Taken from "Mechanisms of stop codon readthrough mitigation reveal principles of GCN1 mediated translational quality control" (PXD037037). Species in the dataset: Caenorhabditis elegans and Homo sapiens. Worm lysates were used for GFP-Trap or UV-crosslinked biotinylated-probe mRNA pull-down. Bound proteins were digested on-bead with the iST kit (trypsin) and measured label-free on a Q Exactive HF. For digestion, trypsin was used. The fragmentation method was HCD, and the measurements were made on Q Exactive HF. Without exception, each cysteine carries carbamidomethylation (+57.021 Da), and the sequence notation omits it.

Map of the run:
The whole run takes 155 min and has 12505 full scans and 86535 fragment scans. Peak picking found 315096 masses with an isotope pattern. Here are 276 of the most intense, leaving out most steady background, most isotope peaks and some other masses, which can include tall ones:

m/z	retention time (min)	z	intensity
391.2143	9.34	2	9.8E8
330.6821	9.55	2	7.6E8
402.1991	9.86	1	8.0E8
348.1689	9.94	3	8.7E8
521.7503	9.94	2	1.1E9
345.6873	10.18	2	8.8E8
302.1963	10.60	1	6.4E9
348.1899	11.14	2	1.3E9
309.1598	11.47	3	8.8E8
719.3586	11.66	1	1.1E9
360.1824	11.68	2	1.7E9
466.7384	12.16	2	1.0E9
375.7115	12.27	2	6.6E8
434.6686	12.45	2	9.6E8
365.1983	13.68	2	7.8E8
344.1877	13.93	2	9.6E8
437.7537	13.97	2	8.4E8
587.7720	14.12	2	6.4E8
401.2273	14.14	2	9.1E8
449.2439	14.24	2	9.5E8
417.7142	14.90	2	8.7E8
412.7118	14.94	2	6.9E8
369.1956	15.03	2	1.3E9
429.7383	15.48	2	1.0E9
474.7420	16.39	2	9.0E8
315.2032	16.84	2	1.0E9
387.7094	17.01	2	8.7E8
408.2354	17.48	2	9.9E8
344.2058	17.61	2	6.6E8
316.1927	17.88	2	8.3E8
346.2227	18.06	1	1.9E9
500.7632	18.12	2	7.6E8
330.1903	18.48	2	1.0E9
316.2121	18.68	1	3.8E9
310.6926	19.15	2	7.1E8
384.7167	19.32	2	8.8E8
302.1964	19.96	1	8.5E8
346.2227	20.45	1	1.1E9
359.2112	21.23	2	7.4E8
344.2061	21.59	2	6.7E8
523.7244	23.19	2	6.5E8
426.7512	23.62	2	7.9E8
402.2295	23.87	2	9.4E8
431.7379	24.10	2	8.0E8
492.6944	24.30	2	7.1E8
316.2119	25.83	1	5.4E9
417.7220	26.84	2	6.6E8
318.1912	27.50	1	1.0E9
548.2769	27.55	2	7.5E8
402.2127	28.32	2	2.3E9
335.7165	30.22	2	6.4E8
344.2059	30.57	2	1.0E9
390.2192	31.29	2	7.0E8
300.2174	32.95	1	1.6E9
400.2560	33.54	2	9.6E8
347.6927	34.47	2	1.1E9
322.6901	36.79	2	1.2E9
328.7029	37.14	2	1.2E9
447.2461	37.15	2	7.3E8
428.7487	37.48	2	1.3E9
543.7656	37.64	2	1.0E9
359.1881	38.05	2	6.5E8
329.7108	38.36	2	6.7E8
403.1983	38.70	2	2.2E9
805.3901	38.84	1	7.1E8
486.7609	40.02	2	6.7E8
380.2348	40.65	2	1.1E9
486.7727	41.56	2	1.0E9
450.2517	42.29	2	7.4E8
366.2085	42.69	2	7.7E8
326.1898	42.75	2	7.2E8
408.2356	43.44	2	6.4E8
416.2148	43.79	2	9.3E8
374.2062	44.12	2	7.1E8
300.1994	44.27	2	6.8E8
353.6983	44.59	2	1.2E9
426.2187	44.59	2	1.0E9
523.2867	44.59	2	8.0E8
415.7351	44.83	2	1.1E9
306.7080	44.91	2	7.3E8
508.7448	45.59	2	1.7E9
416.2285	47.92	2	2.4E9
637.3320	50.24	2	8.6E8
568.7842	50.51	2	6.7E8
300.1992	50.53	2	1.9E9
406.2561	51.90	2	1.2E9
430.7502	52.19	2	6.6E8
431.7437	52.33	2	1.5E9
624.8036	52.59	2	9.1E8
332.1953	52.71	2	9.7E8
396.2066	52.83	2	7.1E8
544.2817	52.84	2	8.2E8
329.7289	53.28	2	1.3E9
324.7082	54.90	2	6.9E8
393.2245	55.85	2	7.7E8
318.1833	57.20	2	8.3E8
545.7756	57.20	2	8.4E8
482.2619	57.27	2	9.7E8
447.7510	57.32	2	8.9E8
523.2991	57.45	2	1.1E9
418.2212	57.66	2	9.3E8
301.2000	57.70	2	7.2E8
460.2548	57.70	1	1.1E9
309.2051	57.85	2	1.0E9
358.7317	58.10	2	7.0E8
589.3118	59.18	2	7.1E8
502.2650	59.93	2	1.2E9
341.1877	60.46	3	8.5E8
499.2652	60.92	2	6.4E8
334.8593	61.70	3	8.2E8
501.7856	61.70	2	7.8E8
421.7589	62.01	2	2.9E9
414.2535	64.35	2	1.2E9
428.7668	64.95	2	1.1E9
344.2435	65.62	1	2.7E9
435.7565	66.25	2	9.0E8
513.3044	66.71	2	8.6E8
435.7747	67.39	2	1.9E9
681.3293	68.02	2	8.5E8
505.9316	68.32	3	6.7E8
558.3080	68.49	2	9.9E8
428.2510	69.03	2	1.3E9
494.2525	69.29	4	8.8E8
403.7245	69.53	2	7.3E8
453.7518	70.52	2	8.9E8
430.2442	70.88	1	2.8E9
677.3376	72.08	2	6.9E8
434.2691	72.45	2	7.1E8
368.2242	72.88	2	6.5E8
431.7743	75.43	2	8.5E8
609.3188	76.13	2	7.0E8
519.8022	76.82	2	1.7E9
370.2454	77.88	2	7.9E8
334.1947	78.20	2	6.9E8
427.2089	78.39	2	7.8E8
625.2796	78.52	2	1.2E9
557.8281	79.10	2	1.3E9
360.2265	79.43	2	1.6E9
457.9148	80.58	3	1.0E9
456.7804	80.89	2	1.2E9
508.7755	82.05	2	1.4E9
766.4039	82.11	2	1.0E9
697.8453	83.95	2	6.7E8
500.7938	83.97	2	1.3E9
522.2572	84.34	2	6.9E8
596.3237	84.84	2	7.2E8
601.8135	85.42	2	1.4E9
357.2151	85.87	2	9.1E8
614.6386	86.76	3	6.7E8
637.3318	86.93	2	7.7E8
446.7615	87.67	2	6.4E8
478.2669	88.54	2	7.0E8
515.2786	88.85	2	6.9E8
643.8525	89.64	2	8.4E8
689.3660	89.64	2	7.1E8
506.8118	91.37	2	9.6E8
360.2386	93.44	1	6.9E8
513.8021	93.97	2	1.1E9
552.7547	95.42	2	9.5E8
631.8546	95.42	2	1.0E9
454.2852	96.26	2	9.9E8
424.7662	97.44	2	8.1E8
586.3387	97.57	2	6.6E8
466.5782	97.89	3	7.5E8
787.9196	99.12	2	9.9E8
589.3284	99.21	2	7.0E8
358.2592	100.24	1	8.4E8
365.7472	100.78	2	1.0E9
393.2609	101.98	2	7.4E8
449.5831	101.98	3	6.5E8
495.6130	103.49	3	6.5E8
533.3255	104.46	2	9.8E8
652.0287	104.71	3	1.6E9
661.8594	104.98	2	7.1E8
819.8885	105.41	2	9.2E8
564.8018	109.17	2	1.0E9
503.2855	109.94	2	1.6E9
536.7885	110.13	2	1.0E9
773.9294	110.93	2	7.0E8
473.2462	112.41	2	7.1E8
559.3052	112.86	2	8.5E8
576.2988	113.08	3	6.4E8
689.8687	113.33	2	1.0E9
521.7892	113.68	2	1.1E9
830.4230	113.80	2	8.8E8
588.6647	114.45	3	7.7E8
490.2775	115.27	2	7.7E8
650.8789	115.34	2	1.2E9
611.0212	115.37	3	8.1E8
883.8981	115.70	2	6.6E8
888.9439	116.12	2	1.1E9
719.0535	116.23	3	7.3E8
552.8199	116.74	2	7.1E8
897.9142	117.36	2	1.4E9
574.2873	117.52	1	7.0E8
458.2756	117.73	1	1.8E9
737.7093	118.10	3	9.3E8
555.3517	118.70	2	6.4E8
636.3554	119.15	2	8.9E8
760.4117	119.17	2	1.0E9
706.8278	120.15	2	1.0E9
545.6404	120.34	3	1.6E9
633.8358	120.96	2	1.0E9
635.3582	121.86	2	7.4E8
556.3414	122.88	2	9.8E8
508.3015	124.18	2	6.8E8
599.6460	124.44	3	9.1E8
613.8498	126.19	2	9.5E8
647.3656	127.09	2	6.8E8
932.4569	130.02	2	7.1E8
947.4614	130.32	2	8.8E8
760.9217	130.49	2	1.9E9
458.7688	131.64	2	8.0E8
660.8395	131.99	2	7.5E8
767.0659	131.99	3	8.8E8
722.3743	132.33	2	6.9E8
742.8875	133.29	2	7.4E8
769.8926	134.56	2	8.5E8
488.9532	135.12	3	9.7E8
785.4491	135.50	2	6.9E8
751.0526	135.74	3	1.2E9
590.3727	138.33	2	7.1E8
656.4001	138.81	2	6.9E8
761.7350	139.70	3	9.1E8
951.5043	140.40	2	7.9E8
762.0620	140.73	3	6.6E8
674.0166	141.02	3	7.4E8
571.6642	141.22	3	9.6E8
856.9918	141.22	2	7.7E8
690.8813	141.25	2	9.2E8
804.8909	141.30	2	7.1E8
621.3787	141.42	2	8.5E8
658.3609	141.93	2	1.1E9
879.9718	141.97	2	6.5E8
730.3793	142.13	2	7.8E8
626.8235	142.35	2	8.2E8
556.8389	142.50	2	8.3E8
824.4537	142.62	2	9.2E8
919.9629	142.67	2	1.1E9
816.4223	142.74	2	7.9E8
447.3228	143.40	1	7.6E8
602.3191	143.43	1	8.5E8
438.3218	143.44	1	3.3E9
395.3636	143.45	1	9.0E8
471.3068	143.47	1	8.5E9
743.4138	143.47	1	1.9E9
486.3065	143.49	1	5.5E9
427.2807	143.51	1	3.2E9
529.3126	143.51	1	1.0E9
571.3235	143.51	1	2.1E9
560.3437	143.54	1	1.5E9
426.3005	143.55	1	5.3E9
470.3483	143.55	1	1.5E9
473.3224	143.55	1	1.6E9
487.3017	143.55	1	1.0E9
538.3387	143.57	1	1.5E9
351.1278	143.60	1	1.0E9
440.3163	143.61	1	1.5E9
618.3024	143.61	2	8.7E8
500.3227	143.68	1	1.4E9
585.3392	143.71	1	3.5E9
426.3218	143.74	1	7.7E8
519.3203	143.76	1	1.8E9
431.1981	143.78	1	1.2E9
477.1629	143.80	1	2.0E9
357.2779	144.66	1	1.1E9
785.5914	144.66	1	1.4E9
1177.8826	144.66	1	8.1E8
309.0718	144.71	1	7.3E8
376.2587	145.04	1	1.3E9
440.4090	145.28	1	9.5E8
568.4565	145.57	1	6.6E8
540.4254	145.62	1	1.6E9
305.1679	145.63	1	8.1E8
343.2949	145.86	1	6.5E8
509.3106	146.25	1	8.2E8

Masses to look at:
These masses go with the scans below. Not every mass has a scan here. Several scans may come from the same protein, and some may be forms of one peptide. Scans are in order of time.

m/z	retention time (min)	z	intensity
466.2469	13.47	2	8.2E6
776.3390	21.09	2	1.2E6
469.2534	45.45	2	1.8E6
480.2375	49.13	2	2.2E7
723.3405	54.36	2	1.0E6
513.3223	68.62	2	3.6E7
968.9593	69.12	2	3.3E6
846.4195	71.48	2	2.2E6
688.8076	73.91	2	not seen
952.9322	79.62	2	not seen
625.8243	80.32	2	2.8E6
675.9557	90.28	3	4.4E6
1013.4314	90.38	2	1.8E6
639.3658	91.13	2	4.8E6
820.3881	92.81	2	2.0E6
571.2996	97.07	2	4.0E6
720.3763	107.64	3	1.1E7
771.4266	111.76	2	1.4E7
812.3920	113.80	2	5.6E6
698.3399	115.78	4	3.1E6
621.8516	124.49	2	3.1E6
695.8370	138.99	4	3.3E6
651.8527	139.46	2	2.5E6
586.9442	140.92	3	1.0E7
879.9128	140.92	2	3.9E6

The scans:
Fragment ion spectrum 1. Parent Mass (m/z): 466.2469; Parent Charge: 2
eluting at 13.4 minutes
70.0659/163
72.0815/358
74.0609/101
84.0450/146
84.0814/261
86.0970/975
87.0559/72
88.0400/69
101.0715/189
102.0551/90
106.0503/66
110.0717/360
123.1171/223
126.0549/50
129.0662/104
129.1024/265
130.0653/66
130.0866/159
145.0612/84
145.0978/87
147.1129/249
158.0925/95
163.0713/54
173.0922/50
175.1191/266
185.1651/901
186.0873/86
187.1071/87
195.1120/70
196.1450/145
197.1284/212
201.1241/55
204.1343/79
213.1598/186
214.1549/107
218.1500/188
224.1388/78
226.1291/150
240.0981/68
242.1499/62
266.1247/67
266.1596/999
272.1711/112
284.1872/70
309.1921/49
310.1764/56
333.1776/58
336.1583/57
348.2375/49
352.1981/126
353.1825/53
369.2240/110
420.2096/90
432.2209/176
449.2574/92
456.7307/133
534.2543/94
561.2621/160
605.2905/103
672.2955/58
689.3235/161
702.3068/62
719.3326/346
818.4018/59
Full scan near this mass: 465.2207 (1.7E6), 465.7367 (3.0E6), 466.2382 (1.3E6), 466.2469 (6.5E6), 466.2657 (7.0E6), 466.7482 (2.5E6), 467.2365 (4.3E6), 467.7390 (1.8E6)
Annotated peaks:
mz,ion
72.0815,V immonium
84.0814,K-NH3 immonium
86.0970,L/I immonium
87.0559,N immonium
88.0400,D immonium
129.1024,y1-H2O
130.0866,y1-NH3
147.1129,y1
185.1651,a2
201.1241,y2-NH3
213.1598,b2
218.1500,y2
309.1921,b3-H2O
310.1764,b3-NH3
333.1776,y3
420.2096,y4
534.2543,y5
605.2905,y6
702.3068,y7-NH3
719.3326,y7
818.4018,y8
Likeliest peptide: LVNANSDAK, very high
Source protein: Proteasome component Ecm29 N-terminal domain-containing protein (ecps-1, Q18983)

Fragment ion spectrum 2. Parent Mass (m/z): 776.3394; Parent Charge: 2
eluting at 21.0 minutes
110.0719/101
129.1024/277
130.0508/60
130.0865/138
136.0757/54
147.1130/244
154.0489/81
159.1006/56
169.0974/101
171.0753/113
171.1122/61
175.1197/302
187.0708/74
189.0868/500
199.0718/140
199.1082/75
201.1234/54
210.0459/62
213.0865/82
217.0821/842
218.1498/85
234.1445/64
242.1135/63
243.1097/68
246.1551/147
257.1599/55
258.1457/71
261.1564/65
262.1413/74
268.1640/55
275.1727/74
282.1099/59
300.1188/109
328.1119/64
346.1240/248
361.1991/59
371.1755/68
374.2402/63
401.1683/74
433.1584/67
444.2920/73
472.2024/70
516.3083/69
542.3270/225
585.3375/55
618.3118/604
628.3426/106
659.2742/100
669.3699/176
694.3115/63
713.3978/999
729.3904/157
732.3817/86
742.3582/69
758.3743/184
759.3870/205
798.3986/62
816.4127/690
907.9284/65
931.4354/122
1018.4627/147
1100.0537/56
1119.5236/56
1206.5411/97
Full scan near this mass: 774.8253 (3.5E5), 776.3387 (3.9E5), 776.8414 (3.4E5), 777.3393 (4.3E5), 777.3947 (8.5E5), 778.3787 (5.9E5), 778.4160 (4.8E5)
Annotated peaks:
mz,ion
129.1024,y1-H2O
130.0865,y1-NH3
147.1130,y1
171.1122,internal PT-CO
189.0868,a2
199.0718,b2-H2O
199.1082,internal PT
201.1234,y2-NH3
213.0865,internal DP
217.0821,b2
218.1498,y2
282.1099,internal SDP-H2O
300.1188,internal SDP
328.1119,b3-H2O
346.1240,b3
401.1683,internal TSDP
433.1584,b4
472.2024,internal PSSEA
618.3118,y6
798.3986,y8-H2O
816.4127,y8
931.4354,y9
1018.4627,y10
1119.5236,y11
1206.5411,y12
Likeliest peptide: SEESTSDPTPSSEAK, very high
Source protein: Protein MAK10 homolog (natc-1, O17003)

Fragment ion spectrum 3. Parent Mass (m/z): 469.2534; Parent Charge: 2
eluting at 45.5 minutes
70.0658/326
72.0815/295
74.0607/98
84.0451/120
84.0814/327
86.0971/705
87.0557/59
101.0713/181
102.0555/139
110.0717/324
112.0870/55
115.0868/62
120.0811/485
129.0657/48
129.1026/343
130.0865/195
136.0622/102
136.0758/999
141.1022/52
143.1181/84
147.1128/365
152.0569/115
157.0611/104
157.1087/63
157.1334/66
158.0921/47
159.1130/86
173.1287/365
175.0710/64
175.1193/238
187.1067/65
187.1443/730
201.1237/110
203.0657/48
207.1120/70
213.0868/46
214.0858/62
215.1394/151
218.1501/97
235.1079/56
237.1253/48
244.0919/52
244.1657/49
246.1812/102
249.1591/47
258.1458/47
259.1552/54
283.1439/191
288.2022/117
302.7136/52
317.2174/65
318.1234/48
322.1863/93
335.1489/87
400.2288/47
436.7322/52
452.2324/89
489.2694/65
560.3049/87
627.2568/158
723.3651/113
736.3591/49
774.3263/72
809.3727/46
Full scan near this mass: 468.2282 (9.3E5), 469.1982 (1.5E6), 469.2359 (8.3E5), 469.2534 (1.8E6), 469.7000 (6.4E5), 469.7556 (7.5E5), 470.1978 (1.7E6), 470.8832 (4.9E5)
Annotated peaks:
mz,ion
72.0815,V immonium
74.0607,a1
84.0814,K-NH3 immonium
86.0971,L/I immonium
101.0713,internal AG-CO
129.0657,internal AG
129.1026,y1-H2O
130.0865,y1-NH3
136.0758,Y immonium
147.1128,y1
187.1443,a2
207.1120,internal YA-CO
215.1394,b2
235.1079,internal YA
244.0919,internal AGN(+0.98)
246.1812,y2
317.2174,y3
489.2694,y5
560.3049,y6
723.3651,y7
Likeliest peptide: TLYAGN(+0.98)AVK, moderate
Source protein: Probable electron transfer flavoprotein subunit alpha, mitochondrial (F27D4.1, Q93615), if the peptide is right

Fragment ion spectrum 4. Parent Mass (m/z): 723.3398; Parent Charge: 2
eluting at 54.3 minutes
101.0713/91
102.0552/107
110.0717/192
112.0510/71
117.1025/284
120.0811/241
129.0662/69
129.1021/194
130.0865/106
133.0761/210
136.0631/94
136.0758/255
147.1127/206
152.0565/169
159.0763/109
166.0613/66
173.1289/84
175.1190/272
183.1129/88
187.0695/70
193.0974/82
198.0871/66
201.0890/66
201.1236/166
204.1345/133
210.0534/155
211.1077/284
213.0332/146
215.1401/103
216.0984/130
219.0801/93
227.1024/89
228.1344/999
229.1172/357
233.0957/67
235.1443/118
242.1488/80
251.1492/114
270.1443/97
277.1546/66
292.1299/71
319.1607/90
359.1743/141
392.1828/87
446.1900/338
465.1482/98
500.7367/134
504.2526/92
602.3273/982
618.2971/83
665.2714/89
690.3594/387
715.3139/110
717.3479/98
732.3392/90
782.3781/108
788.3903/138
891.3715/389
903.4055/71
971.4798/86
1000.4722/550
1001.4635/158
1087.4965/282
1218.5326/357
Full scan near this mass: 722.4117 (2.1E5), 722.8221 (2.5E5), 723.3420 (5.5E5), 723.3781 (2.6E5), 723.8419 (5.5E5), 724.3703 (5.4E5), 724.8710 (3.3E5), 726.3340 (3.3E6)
Annotated peaks:
mz,ion
101.0713,Q immonium
175.1190,y1
211.1077,b2-NH3
228.1344,b2
359.1743,b3
500.7367,y10++
602.3273,y6
717.3479,y7
788.3903,y8
903.4055,y9
1000.4722,y10
1087.4965,y11
1218.5326,y12
Likeliest peptide: VQMSPDADPSSGVR, very high
Source protein: K Homology domain-containing protein (fubl-1, Q17936)

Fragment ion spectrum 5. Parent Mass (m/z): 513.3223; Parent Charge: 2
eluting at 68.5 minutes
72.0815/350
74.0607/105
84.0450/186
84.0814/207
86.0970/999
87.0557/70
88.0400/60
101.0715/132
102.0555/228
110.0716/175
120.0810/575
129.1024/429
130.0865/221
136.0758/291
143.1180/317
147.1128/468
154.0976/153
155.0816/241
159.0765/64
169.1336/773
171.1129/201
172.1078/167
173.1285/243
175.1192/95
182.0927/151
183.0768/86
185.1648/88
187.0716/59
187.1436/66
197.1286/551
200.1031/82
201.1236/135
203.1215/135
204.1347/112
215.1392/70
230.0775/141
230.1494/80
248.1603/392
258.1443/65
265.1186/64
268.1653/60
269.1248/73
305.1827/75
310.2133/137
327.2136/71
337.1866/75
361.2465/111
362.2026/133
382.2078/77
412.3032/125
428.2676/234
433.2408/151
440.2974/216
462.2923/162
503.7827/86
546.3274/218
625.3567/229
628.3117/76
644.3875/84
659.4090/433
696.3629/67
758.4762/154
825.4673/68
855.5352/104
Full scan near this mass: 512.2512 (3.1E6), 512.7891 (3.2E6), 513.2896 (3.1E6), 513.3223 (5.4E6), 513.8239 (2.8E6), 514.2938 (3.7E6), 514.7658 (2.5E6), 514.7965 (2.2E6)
Annotated peaks:
mz,ion
72.0815,V immonium
84.0450,Q-NH3 immonium
84.0814,K-NH3 immonium
86.0970,L/I immonium
101.0715,Q immonium
129.1024,y1-H2O
130.0865,y1-NH3
143.1180,a2
147.1128,y1
171.1129,b2
258.1443,y2-NH3
268.1653,b3
310.2133,internal PVI
362.2026,y3
428.2676,y8++
433.2408,y4
546.3274,y5
659.4090,y6
758.4762,y7
855.5352,y8
Likeliest peptide: VAPVILASQK, very high
Source protein: Probable electron transfer flavoprotein subunit alpha, mitochondrial (F27D4.1, Q93615)

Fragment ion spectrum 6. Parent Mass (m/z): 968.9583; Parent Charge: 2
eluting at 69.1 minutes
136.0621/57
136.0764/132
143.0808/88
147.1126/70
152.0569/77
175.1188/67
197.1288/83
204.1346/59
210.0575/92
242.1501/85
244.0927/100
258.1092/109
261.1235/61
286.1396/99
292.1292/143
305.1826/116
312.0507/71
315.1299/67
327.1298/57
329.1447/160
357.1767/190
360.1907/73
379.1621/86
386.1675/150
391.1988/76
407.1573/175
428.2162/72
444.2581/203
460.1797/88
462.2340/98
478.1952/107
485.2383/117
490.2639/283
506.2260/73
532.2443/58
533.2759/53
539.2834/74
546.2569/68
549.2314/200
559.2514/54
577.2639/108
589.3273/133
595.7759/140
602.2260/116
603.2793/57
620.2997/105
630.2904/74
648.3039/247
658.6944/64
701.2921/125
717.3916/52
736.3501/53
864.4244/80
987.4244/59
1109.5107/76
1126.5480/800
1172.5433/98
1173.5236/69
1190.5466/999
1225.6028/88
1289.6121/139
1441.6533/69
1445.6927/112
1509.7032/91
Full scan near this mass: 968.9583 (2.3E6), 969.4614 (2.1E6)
Annotated peaks:
mz,ion
136.0764,Y immonium
143.0808,b2
147.1126,y1
197.1288,internal VP
204.1346,y2
242.1501,b3
244.0927,internal DAG
286.1396,internal AVD
292.1292,internal AGY
305.1826,y3
327.1298,internal PND
357.1767,b4
360.1907,internal YVP
391.1988,internal AGYV
407.1573,internal DAGY
428.2162,b5
485.2383,b6
490.2639,y5
589.3273,y6
595.7759,y11++
602.2260,internal PNDM(+15.99)Q
630.2904,b7-H2O
648.3039,b7
701.2921,internal PNDM(+15.99)QV
717.3916,y7
864.4244,y8
1126.5480,y11-CH4SO
1172.5433,y11-H2O
1173.5236,y11-NH3
1190.5466,y11
1289.6121,y12
1509.7032,y14
Likeliest peptide: AAVDAGYVPNDM(+15.99)QVGQTGK, very high
Source protein: Probable electron transfer flavoprotein subunit alpha, mitochondrial (F27D4.1, Q93615)

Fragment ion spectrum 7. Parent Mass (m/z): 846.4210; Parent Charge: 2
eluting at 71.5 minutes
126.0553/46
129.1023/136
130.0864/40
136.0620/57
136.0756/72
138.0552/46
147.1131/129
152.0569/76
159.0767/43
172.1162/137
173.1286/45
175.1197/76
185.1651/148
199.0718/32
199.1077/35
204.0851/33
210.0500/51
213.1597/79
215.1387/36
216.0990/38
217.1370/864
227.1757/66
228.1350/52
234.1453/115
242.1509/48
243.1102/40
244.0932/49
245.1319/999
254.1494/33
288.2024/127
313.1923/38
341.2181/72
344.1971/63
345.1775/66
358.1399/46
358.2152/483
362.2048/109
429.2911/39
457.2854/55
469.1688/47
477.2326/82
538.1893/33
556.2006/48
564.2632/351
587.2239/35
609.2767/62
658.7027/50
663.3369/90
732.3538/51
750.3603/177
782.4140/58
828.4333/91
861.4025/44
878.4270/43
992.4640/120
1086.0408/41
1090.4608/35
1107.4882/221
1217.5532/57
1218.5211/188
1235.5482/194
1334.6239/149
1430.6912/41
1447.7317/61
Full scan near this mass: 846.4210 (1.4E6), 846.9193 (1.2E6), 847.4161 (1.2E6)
Annotated peaks:
mz,ion
129.1023,y1-H2O
130.0864,y1-NH3
147.1131,y1
185.1651,internal LV-CO
213.1597,internal LV
216.0990,internal QS
217.1370,a2
227.1757,internal IL
228.1350,internal VQ
234.1453,y2
243.1102,internal NQ
244.0932,internal QD
245.1319,b2
341.2181,internal LVQ
344.1971,y3-H2O
345.1775,y3-NH3
358.2152,b3
362.2048,y3
429.2911,a4
457.2854,b4
477.2326,y4
564.2632,y5
609.2767,y11-H2O++
663.3369,y6
732.3538,y7-H2O
750.3603,y7
861.4025,y8-NH3
878.4270,y8
992.4640,y9
1090.4608,y10-NH3
1107.4882,y10
1217.5532,y11-H2O
1218.5211,y11-NH3
1235.5482,y11
1334.6239,y12
1430.6912,y13-NH3
Likeliest peptide: MILVQDNQSVSDQSK, very high
Source protein: K Homology domain-containing protein (fubl-1, Q17936)

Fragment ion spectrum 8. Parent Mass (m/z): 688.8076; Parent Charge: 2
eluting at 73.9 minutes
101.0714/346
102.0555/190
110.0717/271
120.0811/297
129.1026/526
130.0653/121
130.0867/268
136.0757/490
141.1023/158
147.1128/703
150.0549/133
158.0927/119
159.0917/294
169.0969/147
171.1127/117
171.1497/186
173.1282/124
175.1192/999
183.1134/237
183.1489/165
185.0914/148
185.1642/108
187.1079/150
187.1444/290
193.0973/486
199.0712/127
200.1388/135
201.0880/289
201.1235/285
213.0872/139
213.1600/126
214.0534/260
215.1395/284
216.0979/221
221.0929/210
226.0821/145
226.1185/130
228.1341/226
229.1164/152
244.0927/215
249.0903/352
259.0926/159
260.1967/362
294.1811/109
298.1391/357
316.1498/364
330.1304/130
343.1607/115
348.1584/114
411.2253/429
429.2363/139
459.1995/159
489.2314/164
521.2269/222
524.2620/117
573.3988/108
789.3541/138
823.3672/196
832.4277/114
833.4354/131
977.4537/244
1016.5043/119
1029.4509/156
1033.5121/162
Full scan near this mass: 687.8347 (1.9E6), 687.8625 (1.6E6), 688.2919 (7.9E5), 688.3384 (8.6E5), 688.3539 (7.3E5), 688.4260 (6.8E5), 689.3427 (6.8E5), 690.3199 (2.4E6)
Annotated peaks:
mz,ion
102.0555,E immonium
120.0811,F immonium
129.1026,y1-H2O
130.0867,y1-NH3
147.1128,y1
185.0914,b2-CH4SO
221.0929,a2
249.0903,b2
294.1811,y2
348.1584,b3
521.2269,y4-NH3
1029.4509,y8
Likeliest peptide: TM(+15.99)VFTNEEDFK, high
Source protein: C2H2-type domain-containing protein (lin-38, O45950)

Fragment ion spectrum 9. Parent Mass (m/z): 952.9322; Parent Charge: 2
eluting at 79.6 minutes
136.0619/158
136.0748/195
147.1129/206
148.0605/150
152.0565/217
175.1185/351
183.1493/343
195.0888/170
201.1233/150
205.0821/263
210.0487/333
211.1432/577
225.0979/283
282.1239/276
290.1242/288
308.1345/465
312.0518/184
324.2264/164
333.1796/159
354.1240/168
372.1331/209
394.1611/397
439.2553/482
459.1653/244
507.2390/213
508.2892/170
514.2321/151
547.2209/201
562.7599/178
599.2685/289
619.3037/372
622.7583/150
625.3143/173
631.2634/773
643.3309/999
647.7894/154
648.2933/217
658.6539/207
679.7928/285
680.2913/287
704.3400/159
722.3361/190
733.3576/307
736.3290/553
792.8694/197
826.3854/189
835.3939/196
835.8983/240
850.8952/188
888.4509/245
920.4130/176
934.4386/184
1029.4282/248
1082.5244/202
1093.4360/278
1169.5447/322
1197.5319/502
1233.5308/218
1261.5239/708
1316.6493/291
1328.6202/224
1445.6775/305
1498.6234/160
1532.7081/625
Annotated peaks:
mz,ion
136.0748,Y immonium
148.0605,y1
205.0821,y2
308.1345,b3-CH4SO
324.2264,internal PLL
354.1240,b3-H2O
372.1331,b3
439.2553,internal PLLD
459.1653,b4
547.2209,b9++
622.7583,b11-NH3++
625.3143,y6-H2O
631.2634,b11++
643.3309,y6
679.7928,b12++
680.2913,b12++ M+1
736.3290,b13++
792.8694,b14++
826.3854,y15-H2O++
835.3939,y15++
835.8983,y15++ M+1
1093.4360,b9
1197.5319,b11-CH4SO
1233.5308,a11
1261.5239,b11
1316.6493,y12
1445.6775,y13
1532.7081,y14
Likeliest peptide: SM(+15.99)HSEAYRDPAPLLDGE as its M+1 isotope, very high
Source protein: MTOR-associated protein MEAK7 (eak-7, Q21342)

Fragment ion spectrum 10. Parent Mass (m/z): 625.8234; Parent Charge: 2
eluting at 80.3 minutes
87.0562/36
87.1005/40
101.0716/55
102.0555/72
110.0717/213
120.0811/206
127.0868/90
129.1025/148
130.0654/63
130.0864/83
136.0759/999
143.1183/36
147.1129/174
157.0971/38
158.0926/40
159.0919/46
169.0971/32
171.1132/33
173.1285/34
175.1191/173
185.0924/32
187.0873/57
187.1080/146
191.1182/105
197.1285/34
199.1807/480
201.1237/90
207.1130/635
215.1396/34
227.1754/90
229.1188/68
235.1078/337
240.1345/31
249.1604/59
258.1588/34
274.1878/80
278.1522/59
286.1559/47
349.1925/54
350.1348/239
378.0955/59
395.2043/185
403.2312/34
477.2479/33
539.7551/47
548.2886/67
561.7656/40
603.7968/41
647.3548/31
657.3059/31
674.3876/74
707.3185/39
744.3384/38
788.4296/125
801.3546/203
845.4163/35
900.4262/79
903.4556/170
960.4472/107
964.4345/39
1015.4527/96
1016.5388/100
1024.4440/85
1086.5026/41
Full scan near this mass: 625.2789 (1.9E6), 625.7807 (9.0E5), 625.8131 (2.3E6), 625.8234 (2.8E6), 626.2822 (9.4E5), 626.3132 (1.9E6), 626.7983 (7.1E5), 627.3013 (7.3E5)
Annotated peaks:
mz,ion
87.0562,N immonium
102.0555,E immonium
136.0759,Y immonium
158.0926,y1-NH3
175.1191,y1
197.1285,internal TI-H2O
201.1237,internal LD-CO
207.1130,a2
215.1396,internal TI
229.1188,internal LD
235.1078,b2
274.1878,y2
403.2312,y3
674.3876,y6
788.4296,y7
903.4556,y8
1016.5388,y9
Likeliest peptide: AYLDNGTIEVR, very high
Source protein: C2H2-type domain-containing protein (lin-38, O45950)
Likely interfering peptide: LIDDM(+15.99)VAQAMK [z=2] - y1 147.1129, b2 227.1754, y2 278.1522, y3 349.1925, y4 477.2479, y5 548.2886, y6 647.3548, y9 1024.4440

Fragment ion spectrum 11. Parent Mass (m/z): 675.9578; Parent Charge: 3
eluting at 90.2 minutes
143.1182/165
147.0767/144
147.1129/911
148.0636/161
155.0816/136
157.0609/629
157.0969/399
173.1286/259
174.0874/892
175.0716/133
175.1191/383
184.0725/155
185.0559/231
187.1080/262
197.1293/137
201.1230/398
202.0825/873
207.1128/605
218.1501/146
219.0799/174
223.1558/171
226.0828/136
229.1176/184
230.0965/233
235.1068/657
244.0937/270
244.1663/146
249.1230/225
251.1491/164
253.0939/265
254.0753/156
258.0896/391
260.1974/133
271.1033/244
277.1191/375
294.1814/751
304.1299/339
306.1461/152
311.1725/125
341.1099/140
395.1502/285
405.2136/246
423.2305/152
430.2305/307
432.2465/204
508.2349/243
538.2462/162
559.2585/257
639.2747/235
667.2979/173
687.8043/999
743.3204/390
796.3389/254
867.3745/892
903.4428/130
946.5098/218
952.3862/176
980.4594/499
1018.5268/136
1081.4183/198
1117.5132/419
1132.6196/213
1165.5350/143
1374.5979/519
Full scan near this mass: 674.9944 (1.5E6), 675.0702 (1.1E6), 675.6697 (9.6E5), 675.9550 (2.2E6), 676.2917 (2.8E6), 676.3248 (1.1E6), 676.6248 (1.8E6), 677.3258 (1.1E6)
Annotated peaks:
mz,ion
147.0767,internal SS-CO
147.1129,y1
157.0609,internal SS-H2O
174.0874,a2
175.0716,internal SS
184.0725,b2-H2O
185.0559,b2-NH3
202.0825,b2
207.1128,internal SF-CO
223.1558,internal HI-CO
230.0965,internal PC-CO
235.1068,internal SF
249.1230,internal FE-CO
251.1491,internal HI
258.0896,internal PC
271.1033,b3-H2O
277.1191,internal FE
294.1814,y2
395.1502,internal PCH
405.2136,y3-H2O
423.2305,y3
508.2349,internal PCHI
538.2462,y4
559.2585,y9++
639.2747,y10++
667.2979,y5
687.8043,y11++
743.3204,y12-H2O++
796.3389,y6
867.3745,y7
980.4594,y8
1117.5132,y9
1374.5979,y11
Likeliest peptide: NSSSFEPCHIAEEDEFK, very high
Source protein: MTOR-associated protein MEAK7 (eak-7, Q21342)

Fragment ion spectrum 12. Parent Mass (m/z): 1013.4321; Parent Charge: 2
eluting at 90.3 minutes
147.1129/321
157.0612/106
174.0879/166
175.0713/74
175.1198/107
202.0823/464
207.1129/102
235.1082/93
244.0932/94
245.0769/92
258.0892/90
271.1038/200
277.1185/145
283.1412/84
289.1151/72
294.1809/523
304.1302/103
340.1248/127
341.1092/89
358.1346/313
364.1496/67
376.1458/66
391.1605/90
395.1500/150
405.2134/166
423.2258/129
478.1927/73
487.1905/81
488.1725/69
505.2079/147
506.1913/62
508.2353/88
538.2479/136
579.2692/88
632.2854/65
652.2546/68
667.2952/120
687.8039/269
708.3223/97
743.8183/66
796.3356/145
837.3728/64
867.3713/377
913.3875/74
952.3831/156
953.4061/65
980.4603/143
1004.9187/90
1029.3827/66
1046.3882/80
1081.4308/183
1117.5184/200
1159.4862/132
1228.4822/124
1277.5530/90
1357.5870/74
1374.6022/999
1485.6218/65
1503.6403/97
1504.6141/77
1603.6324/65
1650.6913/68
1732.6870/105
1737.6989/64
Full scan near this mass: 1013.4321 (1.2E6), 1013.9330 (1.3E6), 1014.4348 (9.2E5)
The same neutral mass as scan 11, in a different charge state and at about the same time. Recurring here: that scan's y4, y5, y6, y7, y8, y9, y11 and y11++.
Annotated peaks:
mz,ion
147.1129,y1
157.0612,internal SS-H2O
174.0879,a2
175.0713,internal SS
202.0823,b2
207.1129,internal SF-CO
235.1082,internal SF
245.0769,internal ED
258.0892,internal PC
271.1038,b3-H2O
277.1185,internal FE
289.1151,b3
294.1809,y2
358.1346,b4-H2O
364.1496,internal SFE
376.1458,b4
395.1500,internal PCH
405.2134,y3-H2O
423.2258,y3
505.2079,b5-H2O
506.1913,b5-NH3
508.2353,internal PCHI
538.2479,y4
579.2692,internal PCHIA
652.2546,b6
667.2952,y5
687.8039,y11++
743.8183,y12-NH3++
796.3356,y6
867.3713,y7
980.4603,y8
1004.9187,precursor-NH3++
1029.3827,b9-NH3
1046.3882,b9
1117.5184,y9
1159.4862,b10
1277.5530,y10
1357.5870,y11-NH3
1374.6022,y11
1485.6218,y12-H2O
1503.6403,y12
1603.6324,b14
1650.6913,y13
1732.6870,b15
Likeliest peptide: NSSSFEPCHIAEEDEFK, very high
Source protein: MTOR-associated protein MEAK7 (eak-7, Q21342)

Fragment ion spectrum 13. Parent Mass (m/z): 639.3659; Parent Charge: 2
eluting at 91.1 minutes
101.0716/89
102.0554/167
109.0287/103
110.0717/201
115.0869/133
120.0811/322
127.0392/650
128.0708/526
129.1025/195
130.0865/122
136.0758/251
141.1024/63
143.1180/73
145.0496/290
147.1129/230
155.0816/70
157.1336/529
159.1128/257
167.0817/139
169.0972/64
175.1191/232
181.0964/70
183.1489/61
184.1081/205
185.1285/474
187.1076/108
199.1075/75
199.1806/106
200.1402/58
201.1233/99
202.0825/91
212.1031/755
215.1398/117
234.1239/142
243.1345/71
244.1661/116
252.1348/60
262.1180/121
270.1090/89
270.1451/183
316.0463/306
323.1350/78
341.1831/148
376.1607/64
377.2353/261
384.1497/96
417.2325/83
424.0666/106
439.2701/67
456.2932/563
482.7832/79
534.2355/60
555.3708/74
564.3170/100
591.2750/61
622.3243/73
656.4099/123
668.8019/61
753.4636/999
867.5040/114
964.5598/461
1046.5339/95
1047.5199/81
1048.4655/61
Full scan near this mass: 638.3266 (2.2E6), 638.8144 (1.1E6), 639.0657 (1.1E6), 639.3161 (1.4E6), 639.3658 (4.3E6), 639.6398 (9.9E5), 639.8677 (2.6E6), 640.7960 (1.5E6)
Annotated peaks:
mz,ion
102.0554,E immonium
157.1336,a2
175.1191,y1
185.1285,b2
377.2353,y7++
439.2701,y4-NH3
456.2932,y4
482.7832,y9++
622.3243,b6
656.4099,y6
753.4636,y7
867.5040,y8
964.5598,y9
Likeliest peptide: ALEPNPTVPAIR, very high
Source protein: Tat-binding homolog 7 (lex-1, P54816)

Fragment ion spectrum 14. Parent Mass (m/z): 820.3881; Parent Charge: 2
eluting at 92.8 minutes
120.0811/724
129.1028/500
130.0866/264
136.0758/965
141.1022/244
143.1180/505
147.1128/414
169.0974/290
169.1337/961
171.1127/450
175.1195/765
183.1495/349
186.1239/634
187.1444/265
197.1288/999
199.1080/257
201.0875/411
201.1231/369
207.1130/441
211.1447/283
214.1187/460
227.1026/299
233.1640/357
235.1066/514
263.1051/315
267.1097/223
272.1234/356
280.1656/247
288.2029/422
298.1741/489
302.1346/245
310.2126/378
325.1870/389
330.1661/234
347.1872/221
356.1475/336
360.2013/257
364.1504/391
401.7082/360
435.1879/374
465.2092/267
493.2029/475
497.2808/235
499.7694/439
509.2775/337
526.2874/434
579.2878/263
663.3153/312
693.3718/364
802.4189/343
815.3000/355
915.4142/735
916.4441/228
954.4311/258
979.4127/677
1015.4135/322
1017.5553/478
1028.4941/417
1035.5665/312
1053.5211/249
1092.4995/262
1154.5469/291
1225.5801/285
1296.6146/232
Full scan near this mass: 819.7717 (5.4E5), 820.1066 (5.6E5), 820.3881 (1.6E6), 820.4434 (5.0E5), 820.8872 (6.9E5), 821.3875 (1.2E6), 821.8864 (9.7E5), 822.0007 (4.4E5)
Annotated peaks:
mz,ion
136.0758,Y immonium
175.1195,y1
207.1130,a2
235.1066,b2
288.2029,y2
364.1504,b3
435.1879,b4
915.4142,y8-CH4SO
979.4127,y8
1028.4941,y9-CH4SO
1092.4995,y9
Likeliest peptide: YAEALIGEQDM(+15.99)DLR, very high
Source protein: Proteasome component Ecm29 N-terminal domain-containing protein (ecps-1, Q18983)

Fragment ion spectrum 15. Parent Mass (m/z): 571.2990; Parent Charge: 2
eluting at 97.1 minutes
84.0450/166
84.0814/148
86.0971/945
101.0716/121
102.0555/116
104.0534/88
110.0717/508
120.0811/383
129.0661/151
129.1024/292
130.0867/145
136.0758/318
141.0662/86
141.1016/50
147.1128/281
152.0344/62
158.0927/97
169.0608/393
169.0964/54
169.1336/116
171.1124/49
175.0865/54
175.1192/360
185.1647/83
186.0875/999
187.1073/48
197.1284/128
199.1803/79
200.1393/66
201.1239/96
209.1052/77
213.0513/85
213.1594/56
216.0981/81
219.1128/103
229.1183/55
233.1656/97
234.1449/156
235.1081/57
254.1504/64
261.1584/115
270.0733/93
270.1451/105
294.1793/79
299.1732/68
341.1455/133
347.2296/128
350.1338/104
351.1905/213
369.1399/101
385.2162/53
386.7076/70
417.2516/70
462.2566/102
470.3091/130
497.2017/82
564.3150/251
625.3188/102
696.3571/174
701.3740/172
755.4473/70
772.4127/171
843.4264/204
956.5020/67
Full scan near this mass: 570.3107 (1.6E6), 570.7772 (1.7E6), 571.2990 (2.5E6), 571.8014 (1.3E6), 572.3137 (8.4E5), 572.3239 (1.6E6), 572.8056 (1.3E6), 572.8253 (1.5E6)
Annotated peaks:
mz,ion
84.0450,Q-NH3 immonium
84.0814,K-NH3 immonium
86.0971,L/I immonium
101.0716,Q immonium
120.0811,F immonium
129.1024,y1-H2O
130.0867,y1-NH3
136.0758,Y immonium
147.1128,y1
158.0927,a2
169.0608,b2-NH3
186.0875,b2
201.1239,internal LS
219.1128,internal FA
229.1183,internal DL
233.1656,internal IF-CO
234.1449,y2
235.1081,internal AY
261.1584,internal IF
299.1732,b3
347.2296,y3
350.1338,internal AYD
462.2566,y4
497.2017,internal FAYD
625.3188,y5
696.3571,y6
843.4264,y7
956.5020,y8
Likeliest peptide: GQIFAYDLSK, very high
Source protein: Arylesterase (poml-4, Q2V071)

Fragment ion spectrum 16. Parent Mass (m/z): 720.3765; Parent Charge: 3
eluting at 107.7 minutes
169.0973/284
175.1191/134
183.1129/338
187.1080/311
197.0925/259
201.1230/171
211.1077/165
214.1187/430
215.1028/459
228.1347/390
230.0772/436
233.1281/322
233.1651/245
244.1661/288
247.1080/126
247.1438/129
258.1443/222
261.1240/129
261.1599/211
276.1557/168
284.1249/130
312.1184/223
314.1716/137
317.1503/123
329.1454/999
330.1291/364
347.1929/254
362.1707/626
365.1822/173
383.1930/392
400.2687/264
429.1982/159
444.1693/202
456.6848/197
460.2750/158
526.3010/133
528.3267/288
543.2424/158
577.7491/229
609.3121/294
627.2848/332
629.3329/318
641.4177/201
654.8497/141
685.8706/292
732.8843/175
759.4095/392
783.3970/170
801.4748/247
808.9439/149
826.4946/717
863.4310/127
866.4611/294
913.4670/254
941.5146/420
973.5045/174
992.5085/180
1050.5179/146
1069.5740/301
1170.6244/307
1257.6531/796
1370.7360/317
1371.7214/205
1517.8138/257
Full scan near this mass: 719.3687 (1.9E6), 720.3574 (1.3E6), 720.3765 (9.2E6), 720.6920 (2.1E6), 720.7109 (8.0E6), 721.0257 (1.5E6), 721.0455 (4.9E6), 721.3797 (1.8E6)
Annotated peaks:
mz,ion
183.1129,internal LS-H2O
187.1080,internal DV-CO
197.0925,b2-NH3
201.1230,internal LS
214.1187,b2
215.1028,internal DV
230.0772,internal ND
233.1651,internal FL-CO
244.1661,y2
247.1438,internal VF
261.1599,internal FL
312.1184,b3-NH3
314.1716,internal VDV
329.1454,b3
330.1291,internal DVD
362.1707,internal DVF
400.2687,y3
429.1982,internal DVDV
528.3267,y4
543.2424,b5
629.3329,y11++
641.4177,y5
685.8706,y12++
759.4095,y13++
808.9439,y14++
826.4946,y7
866.4611,y15++
941.5146,y8
973.5045,y17++
1069.5740,y9
1170.6244,y10
1257.6531,y11
1370.7360,y12
1517.8138,y13
Likeliest peptide: VNDVDVFLSTQDGQIQRPK, very high
Source protein: Nuclear protein localization protein 4 homolog 1 (npl-4.1, H2KYU6) (or a close relative)

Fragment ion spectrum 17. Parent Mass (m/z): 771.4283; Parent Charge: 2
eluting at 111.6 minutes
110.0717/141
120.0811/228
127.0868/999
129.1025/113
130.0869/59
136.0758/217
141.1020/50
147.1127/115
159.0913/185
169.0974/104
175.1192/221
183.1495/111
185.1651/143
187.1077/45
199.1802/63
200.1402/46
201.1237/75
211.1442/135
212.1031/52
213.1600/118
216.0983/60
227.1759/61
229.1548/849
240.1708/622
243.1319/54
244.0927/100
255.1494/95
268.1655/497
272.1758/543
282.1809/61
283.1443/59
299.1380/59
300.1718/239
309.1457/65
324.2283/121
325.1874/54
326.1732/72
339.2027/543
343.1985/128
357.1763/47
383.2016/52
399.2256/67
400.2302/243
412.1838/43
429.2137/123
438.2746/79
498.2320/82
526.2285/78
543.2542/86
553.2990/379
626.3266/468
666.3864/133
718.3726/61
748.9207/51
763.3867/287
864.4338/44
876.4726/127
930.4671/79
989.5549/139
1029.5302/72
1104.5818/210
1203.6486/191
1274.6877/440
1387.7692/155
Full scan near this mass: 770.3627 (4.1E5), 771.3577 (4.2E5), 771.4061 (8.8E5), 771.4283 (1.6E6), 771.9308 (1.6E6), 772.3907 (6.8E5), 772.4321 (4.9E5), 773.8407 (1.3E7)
Annotated peaks: no assignments
Likeliest peptide: unassigned

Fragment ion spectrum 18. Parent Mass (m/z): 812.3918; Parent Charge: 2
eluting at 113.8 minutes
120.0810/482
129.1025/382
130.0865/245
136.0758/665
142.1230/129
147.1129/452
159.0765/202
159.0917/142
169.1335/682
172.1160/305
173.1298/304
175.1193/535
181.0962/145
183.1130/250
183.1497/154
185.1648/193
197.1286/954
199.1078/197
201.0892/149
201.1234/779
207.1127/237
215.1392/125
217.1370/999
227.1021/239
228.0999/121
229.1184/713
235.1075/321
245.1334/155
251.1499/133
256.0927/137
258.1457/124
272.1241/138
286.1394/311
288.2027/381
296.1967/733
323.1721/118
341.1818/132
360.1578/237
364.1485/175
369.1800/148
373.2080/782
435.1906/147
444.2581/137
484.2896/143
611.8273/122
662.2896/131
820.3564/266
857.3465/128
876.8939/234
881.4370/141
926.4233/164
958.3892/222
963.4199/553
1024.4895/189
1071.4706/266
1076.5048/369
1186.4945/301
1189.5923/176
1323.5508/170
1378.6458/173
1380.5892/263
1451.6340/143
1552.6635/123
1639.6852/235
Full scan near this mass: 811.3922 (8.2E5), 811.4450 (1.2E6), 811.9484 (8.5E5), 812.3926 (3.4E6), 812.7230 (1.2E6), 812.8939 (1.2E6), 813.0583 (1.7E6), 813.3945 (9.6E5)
Against scan 14, the neutral mass is about 15.99 Da lighter. Shared peaks include scan 14's b2, b3, b4, y1 and y2. Moved by the same mass: that scan's y8 to 963.4199, y9 to 1076.5048.
Annotated peaks:
mz,ion
136.0758,Y immonium
175.1193,y1
207.1127,a2
235.1075,b2
288.2027,y2
364.1485,b3
435.1906,b4
963.4199,y8
1076.5048,y9
1189.5923,y10
Likeliest peptide: YAEALIGEQDMDLR, very high
Source protein: Proteasome component Ecm29 N-terminal domain-containing protein (ecps-1, Q18983)

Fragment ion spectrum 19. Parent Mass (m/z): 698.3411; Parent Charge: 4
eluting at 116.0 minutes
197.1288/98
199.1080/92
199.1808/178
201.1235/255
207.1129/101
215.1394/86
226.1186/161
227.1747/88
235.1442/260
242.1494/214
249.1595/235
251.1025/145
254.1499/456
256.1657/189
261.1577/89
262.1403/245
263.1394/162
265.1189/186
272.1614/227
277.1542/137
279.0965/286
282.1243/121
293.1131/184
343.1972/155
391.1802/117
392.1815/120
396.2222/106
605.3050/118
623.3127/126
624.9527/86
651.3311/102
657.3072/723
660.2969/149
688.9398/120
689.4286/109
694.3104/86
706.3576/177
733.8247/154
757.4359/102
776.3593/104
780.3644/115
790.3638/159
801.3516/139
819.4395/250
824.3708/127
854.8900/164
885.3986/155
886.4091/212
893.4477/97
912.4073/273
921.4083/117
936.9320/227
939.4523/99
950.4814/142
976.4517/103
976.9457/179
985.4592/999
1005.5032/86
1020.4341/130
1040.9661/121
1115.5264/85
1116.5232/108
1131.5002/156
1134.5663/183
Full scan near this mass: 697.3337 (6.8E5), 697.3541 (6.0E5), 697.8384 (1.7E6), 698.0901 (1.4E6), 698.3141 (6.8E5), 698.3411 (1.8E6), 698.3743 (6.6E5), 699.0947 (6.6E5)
Annotated peaks:
mz,ion
201.1235,internal TV
226.1186,internal PQ
242.1494,internal VAA
249.1595,internal IY-CO
254.1499,b3-H2O
256.1657,internal AAI
261.1577,internal FL
262.1403,y2
265.1189,internal YE-CO
272.1614,b3
277.1542,internal IY
293.1131,internal YE
343.1972,b4
391.1802,y3
396.2222,b5-H2O
624.9527,y15+++
651.3311,y5
657.3072,y16+++
776.3593,internal PPQHCR
780.3644,y6
819.4395,b8
824.3708,y13++
893.4477,y7
936.9320,y15++
939.4523,b17-H2O++
950.4814,y8
976.4517,y16-H2O++
976.9457,y16-NH3++
985.4592,y16++
1040.9661,y17-H2O++
1131.5002,y18++
Likeliest peptide: ATVAAIYEPPQHCREDGIEFLEDK as its M+2 isotope, very high
Source protein: Nuclear protein localization protein 4 homolog 1 (npl-4.1, H2KYU6) (or a close relative)

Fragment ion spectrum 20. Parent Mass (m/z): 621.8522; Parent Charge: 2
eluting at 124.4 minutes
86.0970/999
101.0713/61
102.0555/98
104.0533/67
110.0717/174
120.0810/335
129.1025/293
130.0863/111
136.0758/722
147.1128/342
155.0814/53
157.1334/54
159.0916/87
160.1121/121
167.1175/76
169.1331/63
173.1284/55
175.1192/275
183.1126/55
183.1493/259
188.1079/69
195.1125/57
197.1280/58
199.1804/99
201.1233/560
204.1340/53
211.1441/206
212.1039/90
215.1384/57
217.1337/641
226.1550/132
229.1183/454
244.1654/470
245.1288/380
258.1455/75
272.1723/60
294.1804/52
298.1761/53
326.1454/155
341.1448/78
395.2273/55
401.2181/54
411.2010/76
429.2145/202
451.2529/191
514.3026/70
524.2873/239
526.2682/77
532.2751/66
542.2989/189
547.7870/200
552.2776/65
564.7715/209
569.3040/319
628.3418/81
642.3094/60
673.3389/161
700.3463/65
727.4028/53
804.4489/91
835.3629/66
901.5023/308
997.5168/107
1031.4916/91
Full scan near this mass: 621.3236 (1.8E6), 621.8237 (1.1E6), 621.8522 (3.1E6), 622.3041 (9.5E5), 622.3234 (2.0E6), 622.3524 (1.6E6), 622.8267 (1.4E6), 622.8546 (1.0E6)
Annotated peaks:
mz,ion
86.0970,L/I immonium
102.0555,E immonium
129.1025,y1-H2O
130.0863,y1-NH3
147.1128,y1
201.1233,a2
229.1183,b2
341.1448,internal PNE
451.2529,y8++
642.3094,internal PNESTL
804.4489,y7
901.5023,y8
Likeliest peptide: DLIPNESTLLK, high
Source protein: C2H2-type domain-containing protein (lin-38, O45950)

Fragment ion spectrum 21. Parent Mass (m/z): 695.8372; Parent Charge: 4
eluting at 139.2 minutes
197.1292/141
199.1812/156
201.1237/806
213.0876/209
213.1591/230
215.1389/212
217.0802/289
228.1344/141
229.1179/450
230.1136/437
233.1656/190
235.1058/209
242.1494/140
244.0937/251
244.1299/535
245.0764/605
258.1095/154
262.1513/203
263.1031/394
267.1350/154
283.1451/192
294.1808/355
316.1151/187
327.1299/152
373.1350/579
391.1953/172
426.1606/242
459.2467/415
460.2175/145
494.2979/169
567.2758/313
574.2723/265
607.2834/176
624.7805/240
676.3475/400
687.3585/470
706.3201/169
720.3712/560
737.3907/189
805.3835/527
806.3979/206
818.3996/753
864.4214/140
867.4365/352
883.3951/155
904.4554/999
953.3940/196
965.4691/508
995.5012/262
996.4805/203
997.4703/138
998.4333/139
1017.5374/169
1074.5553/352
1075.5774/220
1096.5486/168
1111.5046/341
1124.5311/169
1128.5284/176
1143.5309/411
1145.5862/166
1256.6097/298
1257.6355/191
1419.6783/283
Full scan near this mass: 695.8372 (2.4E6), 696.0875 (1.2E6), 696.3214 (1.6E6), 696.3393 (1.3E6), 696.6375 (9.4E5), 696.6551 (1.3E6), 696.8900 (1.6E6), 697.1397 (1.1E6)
Annotated peaks:
mz,ion
201.1237,a2
229.1179,b2
294.1808,y2
494.2979,y4
1111.5046,b11
1143.5309,y10
1256.6097,y11
1419.6783,y12
Likeliest peptide: IDISDNHGSTALHYLGDAYNESIFK, high
Source protein: Death domain-containing protein (ikb-1, G5EFS1)

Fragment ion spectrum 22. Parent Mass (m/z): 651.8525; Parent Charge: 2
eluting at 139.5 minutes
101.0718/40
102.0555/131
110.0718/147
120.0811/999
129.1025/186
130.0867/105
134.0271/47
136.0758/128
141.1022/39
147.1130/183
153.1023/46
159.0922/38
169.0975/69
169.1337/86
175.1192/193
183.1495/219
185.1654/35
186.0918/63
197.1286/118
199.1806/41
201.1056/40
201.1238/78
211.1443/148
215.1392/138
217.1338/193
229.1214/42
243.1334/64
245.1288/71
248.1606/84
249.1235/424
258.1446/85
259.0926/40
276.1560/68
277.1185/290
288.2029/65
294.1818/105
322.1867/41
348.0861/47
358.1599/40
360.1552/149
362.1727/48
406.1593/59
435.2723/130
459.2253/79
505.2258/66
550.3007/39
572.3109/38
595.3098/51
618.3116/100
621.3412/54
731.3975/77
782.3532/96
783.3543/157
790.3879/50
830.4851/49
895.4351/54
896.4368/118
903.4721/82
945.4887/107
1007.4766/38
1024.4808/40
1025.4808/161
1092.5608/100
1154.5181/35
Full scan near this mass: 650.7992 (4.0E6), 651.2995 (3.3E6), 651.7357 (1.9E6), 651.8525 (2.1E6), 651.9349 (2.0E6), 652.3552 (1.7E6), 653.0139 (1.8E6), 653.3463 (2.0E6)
Annotated peaks:
mz,ion
102.0555,E immonium
120.0811,F immonium
129.1025,y1-H2O
130.0867,y1-NH3
147.1130,y1
183.1495,a2
211.1443,b2
258.1446,y2-H2O
276.1560,y2
360.1552,internal PFD
362.1727,internal FDV
459.2253,internal PFDV
505.2258,y4
572.3109,b5
595.3098,y10++
618.3116,y5
731.3975,y6
945.4887,y8
1092.5608,y9
Likeliest peptide: LPFDVILNDEK, very high
Source protein: Serine/threonine-protein phosphatase 4 regulatory subunit 1 (ppfr-1, G5ECH5)

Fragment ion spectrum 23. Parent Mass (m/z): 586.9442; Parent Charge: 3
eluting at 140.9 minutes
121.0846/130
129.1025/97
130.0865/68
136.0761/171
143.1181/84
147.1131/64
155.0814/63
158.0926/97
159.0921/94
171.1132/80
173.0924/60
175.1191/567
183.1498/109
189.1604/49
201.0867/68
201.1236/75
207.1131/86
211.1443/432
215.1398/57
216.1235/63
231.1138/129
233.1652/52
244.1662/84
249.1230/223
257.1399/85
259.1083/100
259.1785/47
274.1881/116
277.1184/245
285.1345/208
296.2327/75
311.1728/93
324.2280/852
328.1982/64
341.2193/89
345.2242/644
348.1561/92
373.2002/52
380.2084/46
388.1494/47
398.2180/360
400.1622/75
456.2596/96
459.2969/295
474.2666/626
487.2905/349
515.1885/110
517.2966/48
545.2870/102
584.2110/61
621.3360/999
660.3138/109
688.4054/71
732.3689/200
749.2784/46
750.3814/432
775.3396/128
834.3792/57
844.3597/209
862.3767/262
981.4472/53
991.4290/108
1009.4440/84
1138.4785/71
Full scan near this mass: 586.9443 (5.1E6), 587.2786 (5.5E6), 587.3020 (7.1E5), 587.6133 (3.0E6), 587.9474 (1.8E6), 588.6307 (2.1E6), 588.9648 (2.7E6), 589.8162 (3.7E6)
Annotated peaks:
mz,ion
143.1181,internal AV-CO
158.0926,y1-NH3
171.1132,internal AV
173.0924,internal EA-CO
175.1191,y1
201.0867,internal EA
233.1652,a2
249.1230,internal FE-CO
257.1399,internal FH-CO
259.1083,internal FE-H2O
274.1881,y2
277.1184,internal FE
285.1345,internal FH
311.1728,y5++
328.1982,y3-NH3
345.2242,y3
348.1561,internal FEA
380.2084,b3-H2O
398.2180,b3
400.1622,internal HFD
456.2596,y4-H2O
474.2666,y4
515.1885,internal HFDD
545.2870,b4
621.3360,y5
660.3138,b5
732.3689,y6-H2O
750.3814,y6
775.3396,b6
834.3792,a7
844.3597,b7-H2O
862.3767,b7
981.4472,a8
991.4290,b8-H2O
1009.4440,b8
1138.4785,b9
Likeliest peptide: LFHFDDSFEFEAVR, very high
Source protein: C-type lectin domain-containing protein (clec-196, Q9XVT9)

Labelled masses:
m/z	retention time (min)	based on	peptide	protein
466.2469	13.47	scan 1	LVNANSDAK	ecps-1
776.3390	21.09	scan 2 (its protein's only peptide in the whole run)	SEESTSDPTPSSEAK	natc-1 (rests on one peptide)
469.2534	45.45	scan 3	TLYAGN(+0.98)AVK (uncertain)	F27D4.1, if the peptide is right
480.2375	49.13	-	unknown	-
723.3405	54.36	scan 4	VQMSPDADPSSGVR	fubl-1
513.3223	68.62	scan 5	VAPVILASQK	F27D4.1
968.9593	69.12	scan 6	AAVDAGYVPNDM(+15.99)QVGQTGK	F27D4.1
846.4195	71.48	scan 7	MILVQDNQSVSDQSK	fubl-1
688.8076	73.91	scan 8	TM(+15.99)VFTNEEDFK	lin-38
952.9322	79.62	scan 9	SM(+15.99)HSEAYRDPAPLLDGE as its M+1 isotope	eak-7
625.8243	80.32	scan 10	AYLDNGTIEVR	lin-38
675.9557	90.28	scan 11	NSSSFEPCHIAEEDEFK	eak-7
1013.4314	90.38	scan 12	NSSSFEPCHIAEEDEFK	eak-7
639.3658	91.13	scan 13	ALEPNPTVPAIR	lex-1
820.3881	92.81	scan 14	YAEALIGEQDM(+15.99)DLR	ecps-1
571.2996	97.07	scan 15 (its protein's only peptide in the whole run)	GQIFAYDLSK	poml-4 (rests on one peptide)
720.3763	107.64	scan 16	VNDVDVFLSTQDGQIQRPK	npl-4.1 (or a close relative)
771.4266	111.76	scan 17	unknown	-
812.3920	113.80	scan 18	YAEALIGEQDMDLR	ecps-1
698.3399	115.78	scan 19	ATVAAIYEPPQHCREDGIEFLEDK as its M+2 isotope	npl-4.1 (or a close relative)
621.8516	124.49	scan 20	DLIPNESTLLK	lin-38
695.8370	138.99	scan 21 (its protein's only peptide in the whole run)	IDISDNHGSTALHYLGDAYNESIFK	ikb-1 (rests on one peptide)
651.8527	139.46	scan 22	LPFDVILNDEK	ppfr-1
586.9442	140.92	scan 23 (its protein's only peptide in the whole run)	LFHFDDSFEFEAVR	clec-196 (rests on one peptide)
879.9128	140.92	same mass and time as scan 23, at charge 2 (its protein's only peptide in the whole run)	LFHFDDSFEFEAVR	clec-196 (rests on one peptide)

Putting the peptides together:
- Scans 1, 14 and 18: 2 peptides of Proteasome component Ecm29 N-terminal domain-containing protein (ecps-1, Q18983). These scans cover residues 32-40 and 493-506 of its 1810 residues.
- Scans 4 and 7: 2 peptides of K Homology domain-containing protein (fubl-1, Q17936). These scans cover residues 103-116 and 188-202 of its 611 residues.
- Scans 5 and 6: 2 peptides of Probable electron transfer flavoprotein subunit alpha, mitochondrial (F27D4.1, Q93615). These scans cover residues 93-102 and 251-269 of its 332 residues. Scan 3 may belong here too.
- Scans 8, 10 and 20: 3 peptides of C2H2-type domain-containing protein (lin-38, O45950). These scans cover residues 244-254, 345-355 and 532-542 of its 700 residues.
- Scans 9, 11 and 12: 2 peptides of MTOR-associated protein MEAK7 (eak-7, Q21342). These scans cover residues 318-334 and 383-399 of its 399 residues.
- Scans 16 and 19: 2 peptides of Nuclear protein localization protein 4 homolog 1 (npl-4.1, H2KYU6). These scans cover residues 11-29 and 171-194 of its 529 residues. Each could also come from a close relative.